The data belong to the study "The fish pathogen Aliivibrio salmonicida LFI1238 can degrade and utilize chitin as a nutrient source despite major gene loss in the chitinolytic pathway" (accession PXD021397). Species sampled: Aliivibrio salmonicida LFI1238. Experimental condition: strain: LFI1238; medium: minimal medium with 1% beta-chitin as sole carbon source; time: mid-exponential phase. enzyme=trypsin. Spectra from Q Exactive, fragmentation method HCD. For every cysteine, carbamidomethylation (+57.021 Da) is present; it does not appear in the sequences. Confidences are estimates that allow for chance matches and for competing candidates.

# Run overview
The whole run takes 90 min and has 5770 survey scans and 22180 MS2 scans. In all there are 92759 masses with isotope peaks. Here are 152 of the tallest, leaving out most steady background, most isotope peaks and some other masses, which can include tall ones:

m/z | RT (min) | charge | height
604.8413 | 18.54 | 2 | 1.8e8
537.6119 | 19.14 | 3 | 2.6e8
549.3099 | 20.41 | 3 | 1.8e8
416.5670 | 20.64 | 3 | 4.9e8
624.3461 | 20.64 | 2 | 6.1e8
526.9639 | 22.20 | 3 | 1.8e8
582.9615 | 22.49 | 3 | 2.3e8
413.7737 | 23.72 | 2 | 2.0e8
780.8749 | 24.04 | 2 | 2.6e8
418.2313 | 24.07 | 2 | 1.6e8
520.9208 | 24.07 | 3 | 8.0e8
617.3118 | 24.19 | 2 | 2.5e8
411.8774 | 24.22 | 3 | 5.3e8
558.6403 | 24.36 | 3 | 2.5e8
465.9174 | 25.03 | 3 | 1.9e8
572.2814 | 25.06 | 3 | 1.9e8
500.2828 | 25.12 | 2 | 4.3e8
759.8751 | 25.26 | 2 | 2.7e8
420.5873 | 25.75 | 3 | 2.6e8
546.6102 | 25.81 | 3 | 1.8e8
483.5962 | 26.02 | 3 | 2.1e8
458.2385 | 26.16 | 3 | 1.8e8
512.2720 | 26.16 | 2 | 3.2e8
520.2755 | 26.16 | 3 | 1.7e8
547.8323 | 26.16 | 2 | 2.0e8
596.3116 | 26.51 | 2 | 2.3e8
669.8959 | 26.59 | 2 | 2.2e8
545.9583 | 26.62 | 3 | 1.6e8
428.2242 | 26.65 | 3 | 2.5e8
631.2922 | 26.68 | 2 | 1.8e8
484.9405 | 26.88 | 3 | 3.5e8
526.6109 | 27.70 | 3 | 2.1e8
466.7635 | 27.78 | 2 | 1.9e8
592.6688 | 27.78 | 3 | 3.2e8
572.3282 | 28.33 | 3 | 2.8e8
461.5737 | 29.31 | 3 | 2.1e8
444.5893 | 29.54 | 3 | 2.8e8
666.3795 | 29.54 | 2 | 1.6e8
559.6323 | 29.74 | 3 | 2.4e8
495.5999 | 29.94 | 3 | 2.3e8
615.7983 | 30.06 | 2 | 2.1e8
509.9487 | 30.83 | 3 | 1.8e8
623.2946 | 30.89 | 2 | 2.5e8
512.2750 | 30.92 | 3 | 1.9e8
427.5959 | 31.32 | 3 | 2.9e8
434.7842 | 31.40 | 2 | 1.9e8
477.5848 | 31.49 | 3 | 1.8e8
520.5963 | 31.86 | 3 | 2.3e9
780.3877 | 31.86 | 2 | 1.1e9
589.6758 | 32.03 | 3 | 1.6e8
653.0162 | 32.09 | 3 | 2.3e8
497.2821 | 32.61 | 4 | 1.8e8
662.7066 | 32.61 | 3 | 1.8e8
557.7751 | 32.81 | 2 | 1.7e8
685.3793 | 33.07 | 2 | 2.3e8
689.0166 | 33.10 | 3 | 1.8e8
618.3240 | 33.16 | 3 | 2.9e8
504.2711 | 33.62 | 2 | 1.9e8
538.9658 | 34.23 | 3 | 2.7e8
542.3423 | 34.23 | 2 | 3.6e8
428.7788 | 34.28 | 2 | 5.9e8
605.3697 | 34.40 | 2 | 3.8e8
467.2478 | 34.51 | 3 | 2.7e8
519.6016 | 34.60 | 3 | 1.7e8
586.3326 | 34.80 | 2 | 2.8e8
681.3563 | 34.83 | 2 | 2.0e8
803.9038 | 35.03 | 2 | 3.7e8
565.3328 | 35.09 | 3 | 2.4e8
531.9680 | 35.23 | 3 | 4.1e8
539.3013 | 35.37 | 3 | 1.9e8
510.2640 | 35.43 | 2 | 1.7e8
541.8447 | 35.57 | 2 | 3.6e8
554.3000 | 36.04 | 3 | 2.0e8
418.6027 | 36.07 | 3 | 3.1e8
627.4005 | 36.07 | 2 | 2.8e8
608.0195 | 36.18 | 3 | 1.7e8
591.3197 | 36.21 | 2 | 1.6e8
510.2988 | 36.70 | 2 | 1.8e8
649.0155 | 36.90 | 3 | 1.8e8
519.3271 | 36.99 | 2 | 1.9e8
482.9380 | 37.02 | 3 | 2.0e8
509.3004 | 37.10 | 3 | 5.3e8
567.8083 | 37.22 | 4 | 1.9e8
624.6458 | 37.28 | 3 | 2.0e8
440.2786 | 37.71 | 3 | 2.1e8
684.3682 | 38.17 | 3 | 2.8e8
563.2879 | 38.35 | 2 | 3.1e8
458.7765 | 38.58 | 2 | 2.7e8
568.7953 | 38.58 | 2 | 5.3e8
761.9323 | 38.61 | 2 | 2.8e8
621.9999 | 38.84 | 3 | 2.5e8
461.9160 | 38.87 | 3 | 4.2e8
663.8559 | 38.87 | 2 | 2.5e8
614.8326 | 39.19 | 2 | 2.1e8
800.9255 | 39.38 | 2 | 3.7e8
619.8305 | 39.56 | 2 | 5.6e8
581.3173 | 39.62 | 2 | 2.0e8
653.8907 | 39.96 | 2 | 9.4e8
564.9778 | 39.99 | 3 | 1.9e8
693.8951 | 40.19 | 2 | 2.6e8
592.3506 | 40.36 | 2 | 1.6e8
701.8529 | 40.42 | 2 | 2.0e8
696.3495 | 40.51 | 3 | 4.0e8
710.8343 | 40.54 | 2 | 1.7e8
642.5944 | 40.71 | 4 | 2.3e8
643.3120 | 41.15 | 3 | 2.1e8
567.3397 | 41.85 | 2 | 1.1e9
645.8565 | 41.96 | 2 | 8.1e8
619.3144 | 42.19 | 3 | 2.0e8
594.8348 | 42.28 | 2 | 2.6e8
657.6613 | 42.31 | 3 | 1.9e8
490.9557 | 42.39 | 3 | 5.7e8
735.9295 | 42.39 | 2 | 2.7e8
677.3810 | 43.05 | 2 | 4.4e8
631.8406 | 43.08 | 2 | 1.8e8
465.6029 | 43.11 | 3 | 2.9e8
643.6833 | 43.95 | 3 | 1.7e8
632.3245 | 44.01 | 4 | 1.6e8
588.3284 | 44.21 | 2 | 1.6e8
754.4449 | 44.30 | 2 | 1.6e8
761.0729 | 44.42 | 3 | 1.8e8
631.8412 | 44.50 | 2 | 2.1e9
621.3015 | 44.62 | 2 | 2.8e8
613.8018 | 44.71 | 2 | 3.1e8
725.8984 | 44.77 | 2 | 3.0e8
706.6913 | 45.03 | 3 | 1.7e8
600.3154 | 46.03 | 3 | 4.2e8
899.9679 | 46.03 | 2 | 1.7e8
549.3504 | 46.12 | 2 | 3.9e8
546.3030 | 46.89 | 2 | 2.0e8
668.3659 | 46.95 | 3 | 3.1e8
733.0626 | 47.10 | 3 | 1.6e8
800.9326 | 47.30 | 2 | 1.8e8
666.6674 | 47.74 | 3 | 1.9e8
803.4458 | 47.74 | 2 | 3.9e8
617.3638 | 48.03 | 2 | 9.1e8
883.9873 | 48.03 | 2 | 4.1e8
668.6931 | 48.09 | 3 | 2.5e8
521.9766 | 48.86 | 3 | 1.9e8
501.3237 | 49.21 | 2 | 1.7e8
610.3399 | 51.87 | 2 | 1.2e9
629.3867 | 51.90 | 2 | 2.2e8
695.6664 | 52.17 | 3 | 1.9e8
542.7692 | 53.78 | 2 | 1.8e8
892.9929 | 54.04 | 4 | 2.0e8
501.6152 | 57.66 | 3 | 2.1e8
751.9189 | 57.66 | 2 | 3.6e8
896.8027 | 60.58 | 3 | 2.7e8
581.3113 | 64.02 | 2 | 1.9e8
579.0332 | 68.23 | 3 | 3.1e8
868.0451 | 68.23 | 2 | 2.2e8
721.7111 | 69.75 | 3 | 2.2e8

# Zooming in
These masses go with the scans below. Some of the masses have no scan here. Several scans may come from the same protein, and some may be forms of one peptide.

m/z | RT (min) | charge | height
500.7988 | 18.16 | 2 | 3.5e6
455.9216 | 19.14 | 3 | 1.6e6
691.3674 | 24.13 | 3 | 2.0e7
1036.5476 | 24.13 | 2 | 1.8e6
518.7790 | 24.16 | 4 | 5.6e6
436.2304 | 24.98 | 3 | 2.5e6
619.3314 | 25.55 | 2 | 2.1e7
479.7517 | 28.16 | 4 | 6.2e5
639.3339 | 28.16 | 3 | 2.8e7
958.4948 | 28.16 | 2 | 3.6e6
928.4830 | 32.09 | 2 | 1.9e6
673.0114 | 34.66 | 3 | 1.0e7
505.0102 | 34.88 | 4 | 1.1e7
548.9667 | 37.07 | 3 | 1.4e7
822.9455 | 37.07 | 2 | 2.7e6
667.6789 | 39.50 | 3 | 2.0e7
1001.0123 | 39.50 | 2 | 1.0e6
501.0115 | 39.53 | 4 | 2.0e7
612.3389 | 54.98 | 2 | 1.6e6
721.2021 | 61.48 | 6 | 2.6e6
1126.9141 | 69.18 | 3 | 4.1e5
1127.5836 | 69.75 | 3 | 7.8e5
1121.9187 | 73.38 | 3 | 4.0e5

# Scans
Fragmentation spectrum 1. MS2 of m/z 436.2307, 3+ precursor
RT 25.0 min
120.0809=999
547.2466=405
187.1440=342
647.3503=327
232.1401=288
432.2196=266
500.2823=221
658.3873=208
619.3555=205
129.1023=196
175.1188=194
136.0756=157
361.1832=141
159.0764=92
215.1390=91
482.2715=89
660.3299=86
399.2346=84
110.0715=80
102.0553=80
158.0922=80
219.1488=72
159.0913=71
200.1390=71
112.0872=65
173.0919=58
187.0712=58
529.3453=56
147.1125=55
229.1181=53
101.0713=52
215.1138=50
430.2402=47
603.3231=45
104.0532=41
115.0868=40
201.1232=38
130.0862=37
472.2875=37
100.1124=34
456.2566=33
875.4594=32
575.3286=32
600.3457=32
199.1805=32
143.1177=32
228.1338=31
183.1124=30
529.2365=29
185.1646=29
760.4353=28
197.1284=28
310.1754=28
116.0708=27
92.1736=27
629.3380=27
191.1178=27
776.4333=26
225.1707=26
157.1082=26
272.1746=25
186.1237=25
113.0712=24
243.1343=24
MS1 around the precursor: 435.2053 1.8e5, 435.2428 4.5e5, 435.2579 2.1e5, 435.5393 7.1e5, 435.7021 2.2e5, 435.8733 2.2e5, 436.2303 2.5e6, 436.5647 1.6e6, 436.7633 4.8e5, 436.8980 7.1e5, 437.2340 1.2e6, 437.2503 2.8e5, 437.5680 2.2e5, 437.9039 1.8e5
Suggested sequence: RLETFLDAEGR
Confidence: very strong, 99%
Close rivals: nothing close
From: Acetyl-coenzyme A carboxylase carboxyl transferase subunit beta (accD, B6EIW7)
Ion assignments:
* 120.08 = imm F
* 547.25 = y5
* 647.35 = b5
* 232.14 = y2
* 432.22 = y4
* 500.28 = b4
* 619.36 = a5
* 175.12 = y1
* 361.18 = y3
* 159.08 = internal-DA-CO
* 215.14 = internal-LE-CO
* 482.27 = b4-H2O
* 660.33 = y6
* 399.23 = b3
* 102.06 = imm E
* 158.09 = y1-NH3
* 112.09 = imm R-NH3
* 187.07 = internal-DA
* 229.12 = internal-LD
* 215.11 = y2-NH3
* 201.12 = internal-LD-CO
* 472.29 = a4
* 875.46 = b7
* 529.24 = y5-H2O
* 760.44 = b6
* 629.34 = b5-H2O
* 191.12 = b3-H2O²⁺
* 157.11 = y1-H2O
* 243.13 = internal-LE

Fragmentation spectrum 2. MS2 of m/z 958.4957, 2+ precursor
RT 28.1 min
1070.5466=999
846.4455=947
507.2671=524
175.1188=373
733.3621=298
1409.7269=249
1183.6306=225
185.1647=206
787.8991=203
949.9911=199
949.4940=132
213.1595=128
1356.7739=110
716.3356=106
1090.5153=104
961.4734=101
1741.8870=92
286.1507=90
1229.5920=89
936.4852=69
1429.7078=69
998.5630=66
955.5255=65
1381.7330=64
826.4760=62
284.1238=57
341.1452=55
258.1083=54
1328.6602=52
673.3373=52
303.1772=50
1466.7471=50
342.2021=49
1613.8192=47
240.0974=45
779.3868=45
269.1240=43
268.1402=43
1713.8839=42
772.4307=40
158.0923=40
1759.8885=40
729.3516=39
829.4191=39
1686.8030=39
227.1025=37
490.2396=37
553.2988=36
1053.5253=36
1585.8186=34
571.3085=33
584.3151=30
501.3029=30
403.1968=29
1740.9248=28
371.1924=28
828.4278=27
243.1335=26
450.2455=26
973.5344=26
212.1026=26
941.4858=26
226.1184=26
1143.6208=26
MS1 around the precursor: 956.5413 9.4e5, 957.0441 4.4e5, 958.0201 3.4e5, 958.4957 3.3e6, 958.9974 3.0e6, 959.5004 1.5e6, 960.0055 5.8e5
Suggested sequence: VIEQTVREDLPEGFQR
Confidence: very strong, 99%
Close rivals: nothing close
From: Acetyl-coenzyme A carboxylase carboxyl transferase subunit beta (accD, B6EIW7)
Ion assignments:
* 1070.55 = b9
* 846.45 = y7
* 507.27 = y4
* 175.12 = y1
* 733.36 = y6
* 1409.73 = b12
* 1183.63 = b10
* 185.16 = a2
* 787.90 = y13²⁺
* 949.99 = precursor-NH3²⁺
* 949.49 = precursor-H2O²⁺
* 213.16 = b2
* 716.34 = y6-NH3
* 1090.52 = y9
* 961.47 = y8
* 1741.89 = b15
* 286.15 = y2-NH3
* 1229.59 = y10-NH3
* 1429.71 = y12-NH3
* 955.53 = b8
* 1381.73 = a12
* 826.48 = b7
* 284.12 = internal-PEG
* 258.11 = internal-EQ
* 1328.66 = y11-NH3
* 303.18 = y2
* 1466.75 = b13
* 342.20 = b3
* 1613.82 = b14
* 240.10 = internal-EQ-H2O
* 779.39 = y13-NH3²⁺
* 1713.88 = a15
* 158.09 = y1-NH3
* 829.42 = y7-NH3
* 1686.80 = y14-NH3
* 227.10 = internal-PE
* 490.24 = y4-NH3
* 553.30 = b5-H2O
* 1053.53 = b9-NH3
* 1585.82 = a14
* 571.31 = b5
* 371.19 = internal-IEQ
* 828.43 = y7-H2O
* 243.13 = internal-IE
* 450.25 = y3

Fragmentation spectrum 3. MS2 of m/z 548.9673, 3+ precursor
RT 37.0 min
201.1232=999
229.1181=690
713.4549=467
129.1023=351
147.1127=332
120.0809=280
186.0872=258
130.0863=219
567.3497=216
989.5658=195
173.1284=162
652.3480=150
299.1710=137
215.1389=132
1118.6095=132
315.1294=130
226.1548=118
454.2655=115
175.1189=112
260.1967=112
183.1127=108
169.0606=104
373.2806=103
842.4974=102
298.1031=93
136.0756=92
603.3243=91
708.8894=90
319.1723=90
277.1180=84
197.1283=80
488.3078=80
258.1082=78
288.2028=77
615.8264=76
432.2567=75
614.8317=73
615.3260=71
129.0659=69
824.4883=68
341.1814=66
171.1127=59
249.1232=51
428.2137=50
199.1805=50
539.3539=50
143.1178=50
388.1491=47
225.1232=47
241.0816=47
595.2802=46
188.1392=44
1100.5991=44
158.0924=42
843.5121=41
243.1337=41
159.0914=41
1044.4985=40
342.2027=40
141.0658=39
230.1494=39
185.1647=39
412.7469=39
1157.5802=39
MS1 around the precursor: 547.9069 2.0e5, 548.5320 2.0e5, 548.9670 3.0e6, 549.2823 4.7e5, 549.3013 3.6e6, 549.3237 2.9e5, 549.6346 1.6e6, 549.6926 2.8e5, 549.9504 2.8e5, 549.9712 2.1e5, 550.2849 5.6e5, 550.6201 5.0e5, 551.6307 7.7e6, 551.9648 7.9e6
Suggested sequence: VELGQEFEPKDLLK
Confidence: very strong, 99%
Close rivals: nothing close
From: Acetyl-coenzyme A carboxylase carboxyl transferase subunit beta (accD, B6EIW7)
Ion assignments:
* 201.12 = a2
* 229.12 = b2
* 713.45 = y6
* 129.10 = y1-H2O
* 147.11 = y1
* 120.08 = imm F
* 186.09 = internal-GQ
* 130.09 = y1-NH3
* 567.35 = internal-PKDLL
* 989.57 = y8
* 652.35 = y11²⁺
* 299.17 = internal-LGQ
* 215.14 = internal-EL-CO
* 1118.61 = y9
* 315.13 = internal-GQE
* 226.15 = internal-PK
* 454.27 = internal-PKDL
* 260.20 = y2
* 373.28 = y3
* 842.50 = y7
* 708.89 = y12²⁺
* 277.12 = internal-EF
* 488.31 = y4
* 258.11 = internal-QE
* 615.83 = y10-NH3²⁺ isotope
* 614.83 = y10-H2O²⁺
* 615.33 = y10-NH3²⁺
* 824.49 = y7-H2O
* 341.18 = internal-PKD
* 171.11 = internal-LG
* 249.12 = internal-EF-CO
* 428.21 = internal-ELGQ
* 143.12 = internal-LG-CO
* 225.12 = internal-EL-H2O
* 1100.60 = y9-H2O
* 158.09 = internal-GQ-CO
* 243.13 = internal-EL
* 342.20 = b3
* 412.75 = y7-H2O²⁺
* 1157.58 = b10

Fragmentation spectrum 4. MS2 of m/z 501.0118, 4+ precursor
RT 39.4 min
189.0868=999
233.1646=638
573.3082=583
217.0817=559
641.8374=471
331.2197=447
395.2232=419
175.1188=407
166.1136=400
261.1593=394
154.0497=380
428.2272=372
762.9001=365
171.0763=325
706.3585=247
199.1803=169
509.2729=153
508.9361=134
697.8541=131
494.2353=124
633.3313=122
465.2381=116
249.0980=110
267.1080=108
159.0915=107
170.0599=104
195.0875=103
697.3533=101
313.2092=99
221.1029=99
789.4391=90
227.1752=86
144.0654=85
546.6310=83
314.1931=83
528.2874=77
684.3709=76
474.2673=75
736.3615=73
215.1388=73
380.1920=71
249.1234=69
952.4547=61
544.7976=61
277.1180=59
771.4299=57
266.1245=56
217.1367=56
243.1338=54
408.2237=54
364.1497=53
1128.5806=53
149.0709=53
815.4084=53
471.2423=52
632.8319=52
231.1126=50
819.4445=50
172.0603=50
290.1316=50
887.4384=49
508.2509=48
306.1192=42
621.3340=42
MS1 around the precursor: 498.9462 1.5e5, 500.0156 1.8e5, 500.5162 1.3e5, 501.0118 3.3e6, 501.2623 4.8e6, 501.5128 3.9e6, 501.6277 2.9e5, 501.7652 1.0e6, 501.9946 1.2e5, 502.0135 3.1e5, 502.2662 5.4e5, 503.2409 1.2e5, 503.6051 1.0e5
Suggested sequence: SEFLLEHGAIDMIVDRR
Confidence: very strong, 99%
Close rivals: nothing close
From: Acetyl-coenzyme A carboxylase carboxyl transferase subunit beta (accD, B6EIW7)
Ion assignments:
* 189.09 = a2
* 233.16 = internal-FL-CO
* 573.31 = y10²⁺
* 217.08 = b2
* 641.84 = y11²⁺
* 331.22 = y2
* 395.22 = y6²⁺
* 175.12 = y1
* 166.11 = y2²⁺
* 261.16 = internal-FL
* 428.23 = y11³⁺
* 762.90 = y13²⁺
* 706.36 = y12²⁺
* 199.18 = internal-LL-CO
* 509.27 = y13³⁺ isotope
* 508.94 = y13³⁺
* 697.85 = y12-H2O²⁺ isotope
* 249.10 = internal-EH-H2O
* 267.11 = internal-EH
* 195.09 = internal-HG
* 697.35 = y12-H2O²⁺
* 313.21 = y2-H2O
* 789.44 = y6
* 227.18 = internal-LL
* 546.63 = y14³⁺
* 314.19 = y2-NH3
* 528.29 = y4-NH3
* 215.14 = internal-LE-CO
* 380.19 = internal-LEH
* 249.12 = internal-EF-CO
* 544.80 = y9²⁺
* 277.12 = internal-EF
* 771.43 = y6-H2O
* 266.12 = internal-HGA
* 243.13 = internal-LE
* 364.15 = b3
* 1128.58 = y10-NH3
* 471.24 = y12³⁺
* 632.83 = y11-H2O²⁺
* 819.44 = y14²⁺
* 887.44 = y7-NH3

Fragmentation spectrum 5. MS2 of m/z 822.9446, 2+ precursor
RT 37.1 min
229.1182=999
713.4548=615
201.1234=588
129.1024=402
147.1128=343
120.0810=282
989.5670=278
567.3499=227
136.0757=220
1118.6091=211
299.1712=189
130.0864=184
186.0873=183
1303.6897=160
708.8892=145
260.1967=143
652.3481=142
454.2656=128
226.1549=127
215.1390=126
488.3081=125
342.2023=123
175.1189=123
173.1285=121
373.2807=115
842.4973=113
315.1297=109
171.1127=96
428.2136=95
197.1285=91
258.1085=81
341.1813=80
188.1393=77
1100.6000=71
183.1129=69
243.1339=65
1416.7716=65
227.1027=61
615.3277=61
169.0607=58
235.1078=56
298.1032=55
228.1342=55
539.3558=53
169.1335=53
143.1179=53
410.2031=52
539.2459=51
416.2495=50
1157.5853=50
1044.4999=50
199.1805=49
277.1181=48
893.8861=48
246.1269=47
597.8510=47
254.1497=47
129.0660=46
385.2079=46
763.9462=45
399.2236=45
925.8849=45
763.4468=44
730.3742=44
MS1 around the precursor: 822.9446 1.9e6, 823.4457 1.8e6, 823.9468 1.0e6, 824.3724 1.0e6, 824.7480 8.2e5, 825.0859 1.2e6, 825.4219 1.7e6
The same neutral mass as scan 3, in a different charge state and at about the same time. The peaks in common include that scan's y3, y4, y6, y7, y8, y9, y11²⁺ and y12²⁺.
Suggested sequence: VELGQEFEPKDLLK
Confidence: very strong, 99%
Close rivals: nothing close
From: Acetyl-coenzyme A carboxylase carboxyl transferase subunit beta (accD, B6EIW7)
Ion assignments:
* 229.12 = b2
* 713.45 = y6
* 201.12 = a2
* 129.10 = y1-H2O
* 147.11 = y1
* 120.08 = imm F
* 989.57 = y8
* 567.35 = internal-PKDLL
* 1118.61 = y9
* 299.17 = internal-LGQ
* 130.09 = y1-NH3
* 186.09 = internal-GQ
* 1303.69 = y11
* 708.89 = y12²⁺
* 260.20 = y2
* 652.35 = y11²⁺
* 454.27 = internal-PKDL
* 226.15 = internal-PK
* 215.14 = internal-EL-CO
* 488.31 = y4
* 342.20 = b3
* 373.28 = y3
* 842.50 = y7
* 315.13 = internal-GQE
* 171.11 = internal-LG
* 428.21 = internal-ELGQ
* 258.11 = internal-QE
* 341.18 = internal-PKD
* 1100.60 = y9-H2O
* 243.13 = internal-EL
* 1416.77 = y12
* 227.10 = internal-EP
* 615.33 = y10-NH3²⁺
* 143.12 = internal-LG-CO
* 1157.59 = b10
* 277.12 = internal-EF
* 399.22 = b4

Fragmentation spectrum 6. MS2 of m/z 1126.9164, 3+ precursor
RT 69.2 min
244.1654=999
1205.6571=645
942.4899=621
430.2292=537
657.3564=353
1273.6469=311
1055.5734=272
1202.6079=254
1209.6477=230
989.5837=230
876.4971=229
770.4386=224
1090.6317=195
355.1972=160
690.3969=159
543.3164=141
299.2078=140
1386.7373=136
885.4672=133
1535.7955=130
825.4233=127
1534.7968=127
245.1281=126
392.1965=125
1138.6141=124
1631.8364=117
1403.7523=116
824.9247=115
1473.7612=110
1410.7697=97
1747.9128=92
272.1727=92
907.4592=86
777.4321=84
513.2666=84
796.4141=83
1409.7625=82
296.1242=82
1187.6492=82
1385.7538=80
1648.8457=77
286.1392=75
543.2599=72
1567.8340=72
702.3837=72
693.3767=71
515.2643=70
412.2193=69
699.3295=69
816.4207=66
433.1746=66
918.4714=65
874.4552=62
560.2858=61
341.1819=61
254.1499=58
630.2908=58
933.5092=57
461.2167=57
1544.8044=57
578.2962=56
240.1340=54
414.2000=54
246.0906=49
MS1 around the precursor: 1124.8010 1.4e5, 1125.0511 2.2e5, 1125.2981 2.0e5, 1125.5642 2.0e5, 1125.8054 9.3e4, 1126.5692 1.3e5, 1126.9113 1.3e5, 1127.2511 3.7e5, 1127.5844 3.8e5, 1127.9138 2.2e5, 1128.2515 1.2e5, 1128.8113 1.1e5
Suggested sequence: KGLPFFSVLTDPTMGGVSASLAM(+15.99)LGDINIGEPK
Confidence: very strong, 99%
Close rivals: nothing close
From: Acetyl-coenzyme A carboxylase carboxyl transferase subunit beta (accD, B6EIW7)
Ion assignments:
* 244.17 = y2
* 1205.66 = b11
* 942.49 = y9
* 430.23 = y4
* 657.36 = y6
* 1273.65 = y12
* 1055.57 = y10
* 1202.61 = y11
* 1209.65 = y12-CH4SO
* 989.58 = b9
* 876.50 = b8
* 770.44 = y7
* 1090.63 = b10
* 355.20 = y3-H2O
* 690.40 = b6
* 543.32 = y5
* 299.21 = b3
* 1386.74 = y13
* 885.47 = y8
* 1535.80 = b14 isotope
* 825.42 = b16²⁺ isotope
* 1534.80 = b14
* 245.13 = internal-PF
* 392.20 = internal-PFF
* 1138.61 = y11-CH4SO
* 1631.84 = y16
* 1403.75 = b13
* 824.92 = b16²⁺
* 1473.76 = y14
* 1410.77 = y14-CH4SO isotope
* 1747.91 = b17
* 777.43 = b7
* 796.41 = b15²⁺
* 1409.76 = y14-CH4SO
* 1187.65 = b11-H2O
* 1385.75 = b13-H2O
* 1648.85 = b16
* 286.14 = internal-LGD
* 543.26 = internal-PTMGGV
* 1567.83 = y16-CH4SO
* 702.38 = b13²⁺
* 693.38 = b13-H2O²⁺
* 412.22 = y4-H2O
* 816.42 = y16²⁺
* 433.17 = internal-M(+15.99)LGD
* 874.46 = b17²⁺
* 1544.80 = y15
* 578.30 = internal-PFFSV
* 414.20 = internal-NIGE
* 246.09 = internal-MGG

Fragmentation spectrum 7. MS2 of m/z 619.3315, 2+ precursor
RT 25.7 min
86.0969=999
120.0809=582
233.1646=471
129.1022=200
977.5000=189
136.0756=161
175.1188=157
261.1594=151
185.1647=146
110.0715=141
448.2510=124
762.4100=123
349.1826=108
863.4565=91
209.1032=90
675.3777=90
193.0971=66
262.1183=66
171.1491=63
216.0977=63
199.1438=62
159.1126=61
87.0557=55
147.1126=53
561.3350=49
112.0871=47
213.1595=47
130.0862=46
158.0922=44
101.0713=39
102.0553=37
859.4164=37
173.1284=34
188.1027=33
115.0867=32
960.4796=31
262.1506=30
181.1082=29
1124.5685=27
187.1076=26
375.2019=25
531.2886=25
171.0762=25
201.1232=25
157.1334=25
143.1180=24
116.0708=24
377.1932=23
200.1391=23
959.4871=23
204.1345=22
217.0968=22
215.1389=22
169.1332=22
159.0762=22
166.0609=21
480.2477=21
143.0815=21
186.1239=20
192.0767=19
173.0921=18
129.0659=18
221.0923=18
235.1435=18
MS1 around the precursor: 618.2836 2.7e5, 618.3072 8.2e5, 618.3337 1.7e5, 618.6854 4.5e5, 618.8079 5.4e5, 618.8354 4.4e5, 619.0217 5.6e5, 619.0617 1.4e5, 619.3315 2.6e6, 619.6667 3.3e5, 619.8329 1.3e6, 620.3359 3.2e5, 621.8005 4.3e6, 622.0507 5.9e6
Suggested sequence: IFNTSNIVSSR
Confidence: very strong, 99%
Close rivals: nothing close
From: Acetyl-coenzyme A carboxylase carboxyl transferase subunit beta (accD, B6EIW7)
Ion assignments:
* 86.10 = imm L/I
* 120.08 = imm F
* 233.16 = a2
* 977.50 = y9
* 175.12 = y1
* 261.16 = b2
* 185.16 = internal-IV-CO
* 448.25 = y4
* 762.41 = y7
* 349.18 = y3
* 863.46 = y8
* 675.38 = y6
* 262.12 = internal-FN
* 216.10 = internal-NT
* 159.11 = internal-VS-CO
* 87.06 = imm N
* 561.34 = y5
* 112.09 = imm R-NH3
* 213.16 = internal-IV
* 158.09 = y1-NH3
* 188.10 = internal-NT-CO
* 960.48 = y9-NH3
* 262.15 = y2
* 1124.57 = y10
* 187.11 = internal-VS
* 375.20 = b3
* 959.49 = b9-NH3
* 480.25 = y9-H2O²⁺

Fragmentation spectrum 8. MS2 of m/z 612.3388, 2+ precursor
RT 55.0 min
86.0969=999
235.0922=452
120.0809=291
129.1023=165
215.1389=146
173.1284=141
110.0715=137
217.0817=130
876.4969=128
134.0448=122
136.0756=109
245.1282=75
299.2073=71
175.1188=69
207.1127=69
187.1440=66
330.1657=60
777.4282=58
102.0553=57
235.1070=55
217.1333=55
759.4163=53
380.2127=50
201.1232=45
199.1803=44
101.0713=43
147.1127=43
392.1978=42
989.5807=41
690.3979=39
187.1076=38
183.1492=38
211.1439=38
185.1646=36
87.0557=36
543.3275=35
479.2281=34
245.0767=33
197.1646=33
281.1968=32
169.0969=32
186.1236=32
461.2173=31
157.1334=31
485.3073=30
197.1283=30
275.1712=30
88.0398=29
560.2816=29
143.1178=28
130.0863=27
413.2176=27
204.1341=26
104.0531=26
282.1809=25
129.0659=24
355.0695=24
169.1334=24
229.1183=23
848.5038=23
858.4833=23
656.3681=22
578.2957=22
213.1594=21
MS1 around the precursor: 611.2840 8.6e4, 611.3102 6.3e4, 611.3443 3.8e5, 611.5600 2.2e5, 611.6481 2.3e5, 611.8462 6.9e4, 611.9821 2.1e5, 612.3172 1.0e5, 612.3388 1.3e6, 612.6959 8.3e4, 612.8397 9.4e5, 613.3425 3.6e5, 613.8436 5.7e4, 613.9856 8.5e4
Relative to scan 6, this peptide measures about 2155.06 Da lighter. Shared peaks include that scan's b3, b6, b7, b8 and b9.
Suggested sequence: KGLPFFSVLTD
Confidence: very strong, 99%
Close rivals: nothing close
From: Acetyl-coenzyme A carboxylase carboxyl transferase subunit beta (accD, B6EIW7)
Ion assignments:
* 86.10 = imm L/I
* 235.09 = y2
* 120.08 = imm F
* 215.14 = internal-LT
* 217.08 = y2-H2O
* 876.50 = b8
* 134.04 = y1
* 245.13 = internal-PF
* 299.21 = b3
* 207.11 = internal-FS-CO
* 187.14 = internal-LT-CO
* 330.17 = y3-H2O
* 777.43 = b7
* 235.11 = internal-FS
* 217.13 = internal-PF-CO
* 759.42 = b7-H2O
* 380.21 = b7-H2O²⁺
* 392.20 = internal-PFF
* 989.58 = b9
* 690.40 = b6
* 187.11 = internal-SV
* 183.15 = internal-LP-CO
* 211.14 = internal-LP
* 185.16 = internal-VL-CO
* 543.33 = b5
* 479.23 = internal-PFFS
* 281.20 = b3-H2O
* 169.10 = b2-NH3
* 186.12 = b2
* 197.13 = internal-LT-H2O
* 88.04 = imm D
* 282.18 = b3-NH3
* 848.50 = a8
* 858.48 = b8-H2O
* 578.30 = internal-PFFSV
* 213.16 = internal-VL

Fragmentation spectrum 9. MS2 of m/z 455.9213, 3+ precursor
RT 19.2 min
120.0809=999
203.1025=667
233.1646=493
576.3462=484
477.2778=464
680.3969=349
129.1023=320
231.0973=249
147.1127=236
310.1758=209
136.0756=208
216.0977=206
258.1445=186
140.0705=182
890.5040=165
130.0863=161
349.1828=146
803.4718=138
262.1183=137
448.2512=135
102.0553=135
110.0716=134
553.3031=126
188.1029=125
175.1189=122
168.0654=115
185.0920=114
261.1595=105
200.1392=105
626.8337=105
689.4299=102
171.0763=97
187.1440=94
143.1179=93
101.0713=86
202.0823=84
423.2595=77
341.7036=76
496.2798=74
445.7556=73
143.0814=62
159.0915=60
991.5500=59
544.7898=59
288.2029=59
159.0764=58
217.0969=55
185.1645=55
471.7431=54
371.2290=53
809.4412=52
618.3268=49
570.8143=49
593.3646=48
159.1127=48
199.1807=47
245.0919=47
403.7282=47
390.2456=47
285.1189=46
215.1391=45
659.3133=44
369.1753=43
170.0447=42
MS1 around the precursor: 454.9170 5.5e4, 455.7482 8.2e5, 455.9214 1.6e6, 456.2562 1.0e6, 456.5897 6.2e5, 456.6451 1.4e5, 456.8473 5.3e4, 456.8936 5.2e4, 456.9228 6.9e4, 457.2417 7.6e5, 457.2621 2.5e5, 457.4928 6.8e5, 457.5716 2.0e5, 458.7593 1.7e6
Against scan 7, this peptide measures about 128.09 Da heavier. Recurring here: that scan's b2. Shifted by that mass: scan 7's y2 to 390.25 (y3 here), y3 to 477.28 (y4 here), y4 to 576.35 (y5 here), y5 to 689.43 (y6 here), y6 to 803.47 (y7 here).
Suggested sequence: IFNTSNIVSSRK
Confidence: very strong, 99%
Close rivals: nothing close
From: Acetyl-coenzyme A carboxylase carboxyl transferase subunit beta (accD, B6EIW7)
Ion assignments:
* 120.08 = imm F
* 233.16 = a2
* 576.35 = y5
* 477.28 = y4
* 129.10 = y1-H2O
* 147.11 = y1
* 216.10 = internal-NT
* 890.50 = y8
* 130.09 = y1-NH3
* 803.47 = y7
* 262.12 = internal-FN
* 553.30 = y10²⁺
* 188.10 = internal-NT-CO
* 261.16 = b2
* 626.83 = y11²⁺
* 689.43 = y6
* 202.08 = internal-SN
* 496.28 = y9²⁺
* 445.76 = y8²⁺
* 991.55 = y9
* 544.79 = y10-NH3²⁺
* 618.33 = y11-NH3²⁺
* 390.25 = y3
* 659.31 = b6-H2O

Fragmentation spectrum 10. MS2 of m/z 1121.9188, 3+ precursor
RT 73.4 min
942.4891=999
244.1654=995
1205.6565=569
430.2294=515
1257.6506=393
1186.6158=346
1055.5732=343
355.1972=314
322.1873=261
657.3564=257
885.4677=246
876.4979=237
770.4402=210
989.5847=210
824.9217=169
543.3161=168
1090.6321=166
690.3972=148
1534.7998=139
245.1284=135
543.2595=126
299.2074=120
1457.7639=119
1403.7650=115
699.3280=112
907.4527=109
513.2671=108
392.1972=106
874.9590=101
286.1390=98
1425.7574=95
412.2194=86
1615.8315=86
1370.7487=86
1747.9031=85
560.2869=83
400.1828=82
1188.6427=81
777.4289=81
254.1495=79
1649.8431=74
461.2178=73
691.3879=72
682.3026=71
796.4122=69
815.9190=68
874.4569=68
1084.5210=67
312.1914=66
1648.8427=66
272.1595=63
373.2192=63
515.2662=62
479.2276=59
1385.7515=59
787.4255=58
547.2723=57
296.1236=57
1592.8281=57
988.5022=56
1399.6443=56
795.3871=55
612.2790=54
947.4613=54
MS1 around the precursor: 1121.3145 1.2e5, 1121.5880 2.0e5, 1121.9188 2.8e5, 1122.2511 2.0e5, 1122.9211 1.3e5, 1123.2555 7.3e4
Suggested sequence: KGLPFFSVLTDPTMGGVSASLAMLGDINIGEPK via the M+1 peak
Confidence: very strong, 99%
Close rivals: nothing close
From: Acetyl-coenzyme A carboxylase carboxyl transferase subunit beta (accD, B6EIW7)
Ion assignments:
* 942.49 = y9
* 244.17 = y2
* 1205.66 = b11
* 430.23 = y4
* 1257.65 = y12
* 1186.62 = y11
* 1055.57 = y10
* 355.20 = y3-H2O
* 657.36 = y6
* 885.47 = y8
* 876.50 = b8
* 770.44 = y7
* 989.58 = b9
* 824.92 = b16²⁺
* 543.32 = y5
* 1090.63 = b10
* 690.40 = b6
* 1534.80 = b14
* 245.13 = internal-PF
* 543.26 = internal-PTMGGV
* 299.21 = b3
* 1457.76 = y14
* 1403.77 = b13
* 392.20 = internal-PFF
* 874.96 = b17²⁺ isotope
* 286.14 = internal-LGD
* 412.22 = y4-H2O
* 1615.83 = y16
* 1747.90 = b17
* 400.18 = internal-GDIN
* 777.43 = b7
* 1649.84 = b16 isotope
* 796.41 = b15²⁺
* 815.92 = b16-H2O²⁺
* 874.46 = b17²⁺
* 1648.84 = b16
* 272.16 = y5²⁺
* 479.23 = internal-PFFS
* 1385.75 = b13-H2O
* 988.50 = b20-NH3²⁺

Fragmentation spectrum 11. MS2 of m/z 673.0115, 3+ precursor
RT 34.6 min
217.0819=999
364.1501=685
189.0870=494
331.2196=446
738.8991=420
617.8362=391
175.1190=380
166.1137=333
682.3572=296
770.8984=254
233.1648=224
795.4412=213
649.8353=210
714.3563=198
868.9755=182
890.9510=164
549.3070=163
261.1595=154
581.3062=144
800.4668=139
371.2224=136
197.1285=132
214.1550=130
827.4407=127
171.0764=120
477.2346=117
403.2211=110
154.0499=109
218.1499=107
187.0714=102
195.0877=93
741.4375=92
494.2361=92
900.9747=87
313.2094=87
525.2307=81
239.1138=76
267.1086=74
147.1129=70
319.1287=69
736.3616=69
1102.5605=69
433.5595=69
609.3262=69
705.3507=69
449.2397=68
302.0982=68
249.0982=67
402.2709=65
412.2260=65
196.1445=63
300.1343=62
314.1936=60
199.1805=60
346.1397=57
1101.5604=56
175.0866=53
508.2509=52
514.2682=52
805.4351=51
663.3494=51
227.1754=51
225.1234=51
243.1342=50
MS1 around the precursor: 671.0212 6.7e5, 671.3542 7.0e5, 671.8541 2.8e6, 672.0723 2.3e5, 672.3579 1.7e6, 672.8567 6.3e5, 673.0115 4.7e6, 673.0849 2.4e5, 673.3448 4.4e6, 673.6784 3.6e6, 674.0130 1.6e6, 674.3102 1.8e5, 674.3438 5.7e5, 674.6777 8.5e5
Compared with scan 4, this peptide measures about 15.99 Da heavier. Recurring here: that scan's b2, b3, y1, y2 and y2²⁺. Shifted by that mass, divided by the ion's charge: that scan's y6 to 805.44, y6²⁺ to 403.22, y10²⁺ to 581.31, y11²⁺ to 649.84, y12²⁺ to 714.36.
Suggested sequence: SEFLLEHGAIDM(+15.99)IVDRR
Confidence: very strong, 99%
Close rivals: nothing close
From: Acetyl-coenzyme A carboxylase carboxyl transferase subunit beta (accD, B6EIW7)
Ion assignments:
* 217.08 = b2
* 364.15 = b3
* 189.09 = a2
* 331.22 = y2
* 738.90 = y13-CH4SO²⁺
* 617.84 = y11-CH4SO²⁺
* 175.12 = y1
* 166.11 = y2²⁺
* 682.36 = y12-CH4SO²⁺
* 770.90 = y13²⁺
* 233.16 = internal-FL-CO
* 795.44 = y14-CH4SO²⁺
* 649.84 = y11²⁺
* 714.36 = y12²⁺
* 868.98 = y15-CH4SO²⁺
* 549.31 = y10-CH4SO²⁺
* 261.16 = internal-FL
* 581.31 = y10²⁺
* 371.22 = y6-CH4SO²⁺
* 827.44 = y14²⁺
* 477.23 = b4
* 403.22 = y6²⁺
* 195.09 = internal-HG
* 741.44 = y6-CH4SO
* 900.97 = y15²⁺
* 313.21 = y2-H2O
* 239.11 = internal-EH-CO
* 267.11 = internal-EH
* 705.35 = y12-H2O²⁺
* 449.24 = a4
* 249.10 = internal-EH-H2O
* 314.19 = y2-NH3
* 199.18 = internal-LL-CO
* 346.14 = b3-H2O
* 805.44 = y6
* 227.18 = internal-LL
* 225.12 = internal-LE-H2O
* 243.13 = internal-LE

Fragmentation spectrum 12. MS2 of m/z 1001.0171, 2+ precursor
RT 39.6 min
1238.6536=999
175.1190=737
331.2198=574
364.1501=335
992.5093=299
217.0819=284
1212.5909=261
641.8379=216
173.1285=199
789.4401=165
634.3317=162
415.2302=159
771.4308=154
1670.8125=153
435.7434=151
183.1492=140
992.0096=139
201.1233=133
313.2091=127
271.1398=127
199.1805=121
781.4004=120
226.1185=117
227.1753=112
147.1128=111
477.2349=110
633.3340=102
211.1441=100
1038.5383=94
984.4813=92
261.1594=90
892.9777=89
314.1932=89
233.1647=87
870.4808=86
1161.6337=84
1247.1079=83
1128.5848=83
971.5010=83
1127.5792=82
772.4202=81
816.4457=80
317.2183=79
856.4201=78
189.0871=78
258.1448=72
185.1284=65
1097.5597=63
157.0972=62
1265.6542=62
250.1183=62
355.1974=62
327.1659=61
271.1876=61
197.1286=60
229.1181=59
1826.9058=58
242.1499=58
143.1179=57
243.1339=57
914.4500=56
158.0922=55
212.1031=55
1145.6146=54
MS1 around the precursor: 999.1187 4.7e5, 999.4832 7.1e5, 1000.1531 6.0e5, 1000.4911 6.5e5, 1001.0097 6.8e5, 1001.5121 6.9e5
The same neutral mass as scan 4, in a different charge state and at about the same time. The peaks in common include scan 4's b2, b3, y1, y2, y6 and y11²⁺.
Suggested sequence: SEFLLEHGAIDMIVDRR
Confidence: very strong, 99%
Close rivals: nothing close
From: Acetyl-coenzyme A carboxylase carboxyl transferase subunit beta (accD, B6EIW7)
Ion assignments:
* 175.12 = y1
* 331.22 = y2
* 364.15 = b3
* 992.51 = precursor-NH3²⁺
* 217.08 = b2
* 1212.59 = b11
* 641.84 = y11²⁺
* 789.44 = y6
* 771.43 = y6-H2O
* 1670.81 = b15
* 992.01 = precursor-H2O²⁺
* 201.12 = internal-ID-CO
* 313.21 = y2-H2O
* 199.18 = internal-LL-CO
* 227.18 = internal-LL
* 477.23 = b4
* 984.48 = b9
* 261.16 = internal-FL
* 892.98 = y15²⁺
* 314.19 = y2-NH3
* 233.16 = internal-FL-CO
* 1128.58 = y10-NH3
* 772.42 = y6-NH3
* 856.42 = b7
* 189.09 = a2
* 185.13 = internal-AI
* 1097.56 = b10
* 229.12 = internal-ID
* 1826.91 = b16
* 242.15 = internal-GAI
* 243.13 = internal-LE
* 158.09 = y1-NH3
* 1145.61 = y10

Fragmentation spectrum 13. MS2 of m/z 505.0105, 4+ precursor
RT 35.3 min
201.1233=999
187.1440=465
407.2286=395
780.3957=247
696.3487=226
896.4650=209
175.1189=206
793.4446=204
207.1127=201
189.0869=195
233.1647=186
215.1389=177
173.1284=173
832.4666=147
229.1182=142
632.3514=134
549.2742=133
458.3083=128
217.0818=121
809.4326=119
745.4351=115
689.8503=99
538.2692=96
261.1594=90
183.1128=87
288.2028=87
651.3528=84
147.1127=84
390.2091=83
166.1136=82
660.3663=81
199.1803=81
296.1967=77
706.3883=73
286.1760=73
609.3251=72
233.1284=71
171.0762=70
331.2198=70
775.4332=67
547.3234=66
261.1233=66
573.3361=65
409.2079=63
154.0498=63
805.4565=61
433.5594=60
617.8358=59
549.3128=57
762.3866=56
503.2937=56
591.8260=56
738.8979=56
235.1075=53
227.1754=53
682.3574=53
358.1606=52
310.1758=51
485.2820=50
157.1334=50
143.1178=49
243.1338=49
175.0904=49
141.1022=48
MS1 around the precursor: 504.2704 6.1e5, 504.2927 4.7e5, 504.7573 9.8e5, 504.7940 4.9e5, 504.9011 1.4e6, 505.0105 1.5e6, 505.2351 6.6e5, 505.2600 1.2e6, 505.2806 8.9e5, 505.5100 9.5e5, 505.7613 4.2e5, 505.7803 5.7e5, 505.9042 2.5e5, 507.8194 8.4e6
Same neutral mass as scan 11, at another charge. Recurring here: scan 11's b2, y1, y2 and y2²⁺.
Suggested sequence: SEFLLEHGAIDM(+15.99)IVDRR
Confidence: strong, 90%
Close rivals: nothing close
From: Acetyl-coenzyme A carboxylase carboxyl transferase subunit beta (accD, B6EIW7)
Ion assignments:
* 175.12 = y1
* 189.09 = a2
* 217.08 = b2
* 166.11 = y2²⁺
* 331.22 = y2
* 433.56 = y11³⁺
* 762.39 = y13-NH3²⁺

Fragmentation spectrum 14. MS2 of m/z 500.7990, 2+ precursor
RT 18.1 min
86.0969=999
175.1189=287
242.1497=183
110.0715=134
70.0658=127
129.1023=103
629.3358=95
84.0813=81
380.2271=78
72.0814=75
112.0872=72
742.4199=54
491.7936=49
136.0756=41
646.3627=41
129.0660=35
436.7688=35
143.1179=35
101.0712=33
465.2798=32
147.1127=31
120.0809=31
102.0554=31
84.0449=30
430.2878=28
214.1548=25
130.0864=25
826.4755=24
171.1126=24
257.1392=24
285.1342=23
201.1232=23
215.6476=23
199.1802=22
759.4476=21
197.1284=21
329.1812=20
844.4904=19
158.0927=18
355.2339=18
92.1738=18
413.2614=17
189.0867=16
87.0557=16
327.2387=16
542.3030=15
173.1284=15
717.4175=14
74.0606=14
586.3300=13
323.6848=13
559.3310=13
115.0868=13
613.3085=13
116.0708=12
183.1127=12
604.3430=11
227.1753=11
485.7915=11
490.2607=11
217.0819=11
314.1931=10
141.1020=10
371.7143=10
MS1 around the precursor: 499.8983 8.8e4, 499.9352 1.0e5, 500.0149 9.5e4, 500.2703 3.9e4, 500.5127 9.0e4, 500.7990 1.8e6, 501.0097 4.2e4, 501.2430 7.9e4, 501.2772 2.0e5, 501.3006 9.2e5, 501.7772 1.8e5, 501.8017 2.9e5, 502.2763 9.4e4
Suggested sequence: unassigned

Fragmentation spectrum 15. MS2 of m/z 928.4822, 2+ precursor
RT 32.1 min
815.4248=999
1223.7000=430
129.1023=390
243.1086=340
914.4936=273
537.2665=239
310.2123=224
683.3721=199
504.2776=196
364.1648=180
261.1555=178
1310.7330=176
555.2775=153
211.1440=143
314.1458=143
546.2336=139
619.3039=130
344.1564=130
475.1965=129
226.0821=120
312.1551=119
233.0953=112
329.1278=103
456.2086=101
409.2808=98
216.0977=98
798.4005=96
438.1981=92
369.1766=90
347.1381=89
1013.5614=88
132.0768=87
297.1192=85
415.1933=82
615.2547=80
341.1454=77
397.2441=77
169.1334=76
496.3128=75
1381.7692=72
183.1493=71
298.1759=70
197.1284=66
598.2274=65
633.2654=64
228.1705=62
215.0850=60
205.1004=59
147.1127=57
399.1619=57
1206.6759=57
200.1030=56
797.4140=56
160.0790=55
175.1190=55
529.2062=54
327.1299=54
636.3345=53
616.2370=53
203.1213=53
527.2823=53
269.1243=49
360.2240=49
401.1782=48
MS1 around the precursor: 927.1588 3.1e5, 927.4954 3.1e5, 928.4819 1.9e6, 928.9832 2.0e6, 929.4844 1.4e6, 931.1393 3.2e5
Suggested sequence: MTNQASPLVVPVDGSVKN
Confidence: very strong, 99%
Close rivals: nothing close
From: Acetyl-coenzyme A carboxylase carboxyl transferase subunit beta (accD, B6EIW7)
Ion assignments:
* 815.42 = y8
* 1223.70 = y12
* 243.11 = internal-NQ
* 914.49 = y9
* 310.21 = internal-PLV
* 504.28 = y5
* 261.16 = y2
* 1310.73 = y13
* 555.28 = internal-PVDGSV
* 211.14 = internal-PL
* 314.15 = internal-NQA
* 546.23 = b5
* 619.30 = y6
* 344.16 = internal-TNQ
* 475.20 = b4
* 312.16 = internal-PVD
* 233.10 = b2
* 329.13 = b3-H2O
* 456.21 = internal-PVDGS
* 409.28 = internal-PLVV
* 216.10 = internal-TN
* 798.40 = y8-NH3
* 369.18 = internal-PVDG
* 347.14 = b3
* 1013.56 = y10
* 415.19 = internal-TNQA
* 615.25 = b6-H2O
* 397.24 = internal-SPLV
* 169.13 = internal-VP-CO
* 1381.77 = y14
* 183.15 = internal-PL-CO
* 298.18 = internal-SPL
* 197.13 = internal-VP
* 633.27 = b6
* 228.17 = internal-VK
* 215.09 = b2-H2O
* 205.10 = a2
* 1206.68 = y12-NH3
* 200.10 = internal-QA
* 797.41 = y8-H2O
* 529.21 = b5-NH3
* 616.24 = b6-NH3
* 360.22 = y3
* 401.18 = internal-NQAS

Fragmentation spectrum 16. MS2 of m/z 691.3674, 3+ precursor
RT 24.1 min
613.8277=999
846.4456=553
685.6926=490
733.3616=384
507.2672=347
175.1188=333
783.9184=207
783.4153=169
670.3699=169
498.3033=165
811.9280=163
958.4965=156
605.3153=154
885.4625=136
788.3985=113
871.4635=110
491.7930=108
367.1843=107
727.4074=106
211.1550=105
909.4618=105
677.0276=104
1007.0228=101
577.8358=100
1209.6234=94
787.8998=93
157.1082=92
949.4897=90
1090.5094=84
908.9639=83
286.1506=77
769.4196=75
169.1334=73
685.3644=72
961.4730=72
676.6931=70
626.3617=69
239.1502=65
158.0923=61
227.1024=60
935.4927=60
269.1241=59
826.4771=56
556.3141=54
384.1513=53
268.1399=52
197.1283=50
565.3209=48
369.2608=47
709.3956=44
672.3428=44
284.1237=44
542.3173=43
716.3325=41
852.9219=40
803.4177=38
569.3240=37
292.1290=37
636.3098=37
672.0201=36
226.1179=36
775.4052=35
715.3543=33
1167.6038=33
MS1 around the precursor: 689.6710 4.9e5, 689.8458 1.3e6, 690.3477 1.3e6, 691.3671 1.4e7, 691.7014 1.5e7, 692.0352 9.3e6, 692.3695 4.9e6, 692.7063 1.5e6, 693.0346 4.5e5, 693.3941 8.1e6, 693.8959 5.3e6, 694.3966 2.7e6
Relative to scan 2, the neutral mass is about 156.10 Da heavier. Shared peaks include scan 2's y1, y4, y6, y7, y8, y9 and y13²⁺. Moved by the same mass: scan 2's b2 to 369.26 (b3 here), b3 to 498.30 (b4 here), b5 to 727.41 (b6 here).
Suggested sequence: RVIEQTVREDLPEGFQR
Confidence: very strong, 99%
Close rivals: nothing close
From: Acetyl-coenzyme A carboxylase carboxyl transferase subunit beta (accD, B6EIW7)
Ion assignments:
* 613.83 = b10²⁺
* 846.45 = y7
* 685.69 = precursor-NH3³⁺
* 733.36 = y6
* 507.27 = y4
* 175.12 = y1
* 783.92 = b13²⁺ isotope
* 783.42 = b13²⁺
* 670.37 = b11²⁺
* 498.30 = b4
* 811.93 = b14²⁺
* 958.50 = y16²⁺
* 605.32 = b10-NH3²⁺
* 885.46 = b15²⁺
* 788.40 = y13²⁺ isotope
* 491.79 = b8²⁺
* 367.18 = y6²⁺
* 727.41 = b6
* 909.46 = y15²⁺ isotope
* 1209.62 = b10-NH3
* 787.90 = y13²⁺
* 157.11 = y1-H2O
* 949.49 = b16²⁺
* 1090.51 = y9
* 908.96 = y15²⁺
* 286.15 = y2-NH3
* 685.36 = precursor-H2O³⁺
* 961.47 = y8
* 626.36 = b5
* 239.15 = b2-NH3
* 158.09 = y1-NH3
* 227.10 = internal-PE
* 826.48 = b7
* 556.31 = b9²⁺
* 369.26 = b3
* 709.40 = b6-H2O
* 284.12 = internal-PEG
* 716.33 = y6-NH3
* 803.42 = b14-NH3²⁺
* 636.31 = y5
* 715.35 = y6-H2O

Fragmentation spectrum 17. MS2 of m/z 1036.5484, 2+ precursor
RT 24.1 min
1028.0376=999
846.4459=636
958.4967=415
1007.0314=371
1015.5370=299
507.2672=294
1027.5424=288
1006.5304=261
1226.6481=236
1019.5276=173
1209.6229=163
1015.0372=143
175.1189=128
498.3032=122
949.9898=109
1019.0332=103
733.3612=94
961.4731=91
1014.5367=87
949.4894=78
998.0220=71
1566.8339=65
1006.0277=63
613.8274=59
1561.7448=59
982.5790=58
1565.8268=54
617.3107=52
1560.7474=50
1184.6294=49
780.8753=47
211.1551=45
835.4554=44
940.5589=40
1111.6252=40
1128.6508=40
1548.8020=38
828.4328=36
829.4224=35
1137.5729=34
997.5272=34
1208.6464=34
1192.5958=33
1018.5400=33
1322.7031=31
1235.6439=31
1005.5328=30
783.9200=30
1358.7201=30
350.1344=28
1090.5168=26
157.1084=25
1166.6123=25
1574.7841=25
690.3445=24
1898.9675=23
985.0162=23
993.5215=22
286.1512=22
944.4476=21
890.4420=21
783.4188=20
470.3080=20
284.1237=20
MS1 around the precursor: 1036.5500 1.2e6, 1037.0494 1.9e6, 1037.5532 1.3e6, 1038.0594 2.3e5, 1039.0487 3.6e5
The same neutral mass as scan 16, at another charge and at about the same time. Shared peaks include that scan's b16²⁺, y1, y4, y6, y7, y8, y9 and y16²⁺.
Suggested sequence: RVIEQTVREDLPEGFQR
Confidence: very strong, 99%
Close rivals: nothing close
From: Acetyl-coenzyme A carboxylase carboxyl transferase subunit beta (accD, B6EIW7)
Ion assignments:
* 1028.04 = precursor-NH3²⁺
* 846.45 = y7
* 958.50 = y16²⁺
* 507.27 = y4
* 1027.54 = precursor-H2O²⁺
* 1226.65 = b10
* 1209.62 = b10-NH3
* 175.12 = y1
* 498.30 = b4
* 949.99 = y16-NH3²⁺
* 733.36 = y6
* 961.47 = y8
* 949.49 = b16²⁺
* 1566.83 = b13 isotope
* 613.83 = b10²⁺
* 982.58 = b8
* 1565.83 = b13
* 1111.63 = b9
* 1548.80 = b13-NH3
* 828.43 = y7-H2O
* 829.42 = y7-NH3
* 1208.65 = b10-H2O
* 1322.70 = b11-NH3
* 783.92 = b13²⁺ isotope
* 1090.52 = y9
* 157.11 = y1-H2O
* 1574.78 = y13
* 1898.97 = y16-NH3
* 286.15 = y2-NH3
* 944.45 = y8-NH3
* 783.42 = b13²⁺
* 470.31 = a4
* 284.12 = internal-PEG

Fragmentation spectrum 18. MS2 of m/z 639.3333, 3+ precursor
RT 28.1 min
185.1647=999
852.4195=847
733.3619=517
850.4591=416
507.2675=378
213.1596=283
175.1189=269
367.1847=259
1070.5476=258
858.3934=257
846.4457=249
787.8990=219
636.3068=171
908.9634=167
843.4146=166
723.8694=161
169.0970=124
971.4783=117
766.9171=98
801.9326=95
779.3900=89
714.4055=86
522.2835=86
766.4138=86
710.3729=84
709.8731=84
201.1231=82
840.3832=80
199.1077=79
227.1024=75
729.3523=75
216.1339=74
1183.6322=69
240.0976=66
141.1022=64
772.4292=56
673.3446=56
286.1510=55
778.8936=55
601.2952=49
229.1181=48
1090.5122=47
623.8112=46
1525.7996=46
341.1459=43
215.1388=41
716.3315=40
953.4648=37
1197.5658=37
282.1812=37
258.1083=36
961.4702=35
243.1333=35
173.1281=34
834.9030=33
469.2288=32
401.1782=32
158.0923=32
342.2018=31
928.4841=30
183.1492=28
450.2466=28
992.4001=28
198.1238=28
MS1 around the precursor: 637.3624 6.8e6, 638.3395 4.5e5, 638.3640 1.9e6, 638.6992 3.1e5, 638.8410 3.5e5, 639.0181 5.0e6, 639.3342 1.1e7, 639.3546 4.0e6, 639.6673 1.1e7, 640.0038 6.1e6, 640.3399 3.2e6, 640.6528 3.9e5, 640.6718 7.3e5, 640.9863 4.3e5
Same neutral mass as scan 2, in a different charge state and at about the same time. The peaks in common include that scan's y1, y3, y4, y6, y7, y8, y9 and y13²⁺.
Suggested sequence: VIEQTVREDLPEGFQR
Confidence: very strong, 99%
Close rivals: nothing close
From: Acetyl-coenzyme A carboxylase carboxyl transferase subunit beta (accD, B6EIW7)
Ion assignments:
* 185.16 = a2
* 852.42 = y14²⁺
* 733.36 = y6
* 507.27 = y4
* 213.16 = b2
* 175.12 = y1
* 367.18 = y6²⁺
* 1070.55 = b9
* 846.45 = y7
* 787.90 = y13²⁺
* 636.31 = y5
* 908.96 = y15²⁺
* 843.41 = y14-H2O²⁺
* 723.87 = y12²⁺
* 779.39 = y13-NH3²⁺
* 201.12 = internal-TV
* 199.11 = internal-PE-CO
* 227.10 = internal-PE
* 1183.63 = b10
* 240.10 = internal-EQ-H2O
* 673.34 = y11²⁺
* 286.15 = y2-NH3
* 778.89 = y13-H2O²⁺
* 229.12 = internal-DL
* 1090.51 = y9
* 623.81 = y10²⁺
* 215.14 = internal-IE-CO
* 716.33 = y6-NH3
* 258.11 = internal-EQ
* 961.47 = y8
* 243.13 = internal-IE
* 173.13 = internal-TV-CO
* 401.18 = internal-RED
* 158.09 = y1-NH3
* 342.20 = b3
* 450.25 = y3

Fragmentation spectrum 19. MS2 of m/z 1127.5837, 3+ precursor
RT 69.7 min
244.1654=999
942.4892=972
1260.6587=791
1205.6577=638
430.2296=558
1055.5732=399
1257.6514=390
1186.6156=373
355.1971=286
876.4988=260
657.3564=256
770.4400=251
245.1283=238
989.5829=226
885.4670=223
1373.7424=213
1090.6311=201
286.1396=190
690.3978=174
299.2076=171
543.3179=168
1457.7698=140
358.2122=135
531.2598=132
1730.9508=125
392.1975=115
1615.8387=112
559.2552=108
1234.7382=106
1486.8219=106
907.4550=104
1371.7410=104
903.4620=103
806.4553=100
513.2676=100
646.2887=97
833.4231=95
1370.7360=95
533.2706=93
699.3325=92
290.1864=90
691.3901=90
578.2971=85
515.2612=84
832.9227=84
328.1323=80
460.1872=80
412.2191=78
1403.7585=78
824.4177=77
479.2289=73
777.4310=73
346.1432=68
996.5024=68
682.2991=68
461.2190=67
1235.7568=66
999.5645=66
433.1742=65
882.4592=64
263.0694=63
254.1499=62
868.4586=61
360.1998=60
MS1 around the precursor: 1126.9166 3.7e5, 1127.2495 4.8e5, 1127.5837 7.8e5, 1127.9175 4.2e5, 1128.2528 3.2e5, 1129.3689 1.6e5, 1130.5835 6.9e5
Suggested sequence: KGLPFFSVLTDPTM(+15.99)GGVSASLAMLGDINIGEPK via the M+2 peak
Confidence: very strong, 99%
Close rivals: nothing close
From: Acetyl-coenzyme A carboxylase carboxyl transferase subunit beta (accD, B6EIW7)
Ion assignments:
* 244.17 = y2
* 942.49 = y9
* 1205.66 = b11
* 430.23 = y4
* 1055.57 = y10
* 1257.65 = y12
* 1186.62 = y11
* 355.20 = y3-H2O
* 876.50 = b8
* 657.36 = y6
* 770.44 = y7
* 245.13 = internal-PF
* 989.58 = b9
* 885.47 = y8
* 1090.63 = b10
* 286.14 = internal-LGD
* 690.40 = b6
* 299.21 = b3
* 543.32 = y5
* 1457.77 = y14
* 358.21 = internal-LPF
* 392.20 = internal-PFF
* 1615.84 = y16
* 559.26 = internal-PTM(+15.99)GGV
* 1371.74 = y13 isotope
* 833.42 = b16²⁺ isotope
* 1370.74 = y13
* 578.30 = internal-PFFSV
* 832.92 = b16²⁺
* 328.13 = internal-PTM(+15.99)-H2O
* 460.19 = internal-PTM(+15.99)GG
* 412.22 = y4-H2O
* 1403.76 = b13
* 479.23 = internal-PFFS
* 777.43 = b7
* 346.14 = internal-PTM(+15.99)
* 996.50 = b20-NH3²⁺
* 882.46 = b17²⁺

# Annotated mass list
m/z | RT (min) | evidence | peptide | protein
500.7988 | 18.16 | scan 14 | unknown | -
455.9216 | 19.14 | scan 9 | IFNTSNIVSSRK | accD
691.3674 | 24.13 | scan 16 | RVIEQTVREDLPEGFQR | accD
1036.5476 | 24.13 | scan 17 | RVIEQTVREDLPEGFQR | accD
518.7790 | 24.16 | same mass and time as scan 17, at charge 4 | RVIEQTVREDLPEGFQR | accD
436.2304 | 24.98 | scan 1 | RLETFLDAEGR | accD
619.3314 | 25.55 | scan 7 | IFNTSNIVSSR | accD
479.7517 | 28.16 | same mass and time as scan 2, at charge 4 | VIEQTVREDLPEGFQR | accD
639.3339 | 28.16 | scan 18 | VIEQTVREDLPEGFQR | accD
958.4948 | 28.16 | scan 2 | VIEQTVREDLPEGFQR | accD
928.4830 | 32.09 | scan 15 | MTNQASPLVVPVDGSVKN | accD
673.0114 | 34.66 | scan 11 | SEFLLEHGAIDM(+15.99)IVDRR | accD
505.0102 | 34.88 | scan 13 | SEFLLEHGAIDM(+15.99)IVDRR | accD
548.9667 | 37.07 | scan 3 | VELGQEFEPKDLLK | accD
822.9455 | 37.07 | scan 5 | VELGQEFEPKDLLK | accD
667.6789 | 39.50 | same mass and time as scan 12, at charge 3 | SEFLLEHGAIDMIVDRR | accD
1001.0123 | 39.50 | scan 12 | SEFLLEHGAIDMIVDRR | accD
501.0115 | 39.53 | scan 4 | SEFLLEHGAIDMIVDRR | accD
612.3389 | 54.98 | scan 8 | KGLPFFSVLTD | accD
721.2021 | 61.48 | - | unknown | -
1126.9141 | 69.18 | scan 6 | KGLPFFSVLTDPTMGGVSASLAM(+15.99)LGDINIGEPK | accD
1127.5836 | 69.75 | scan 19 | KGLPFFSVLTDPTM(+15.99)GGVSASLAMLGDINIGEPK via the M+2 peak | accD
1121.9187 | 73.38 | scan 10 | KGLPFFSVLTDPTMGGVSASLAMLGDINIGEPK via the M+1 peak | accD

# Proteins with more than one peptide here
- Scans 1, 2, 3, 4, 5, 6, 7, 8, 9, 10, 11, 12, 13, 15, 16, 17, 18 and 19: 10 peptides of Acetyl-coenzyme A carboxylase carboxyl transferase subunit beta (accD, B6EIW7). These scans cover residues 7-18, 62-86, 192-224, 233-266 and 279-296 of its 296 residues.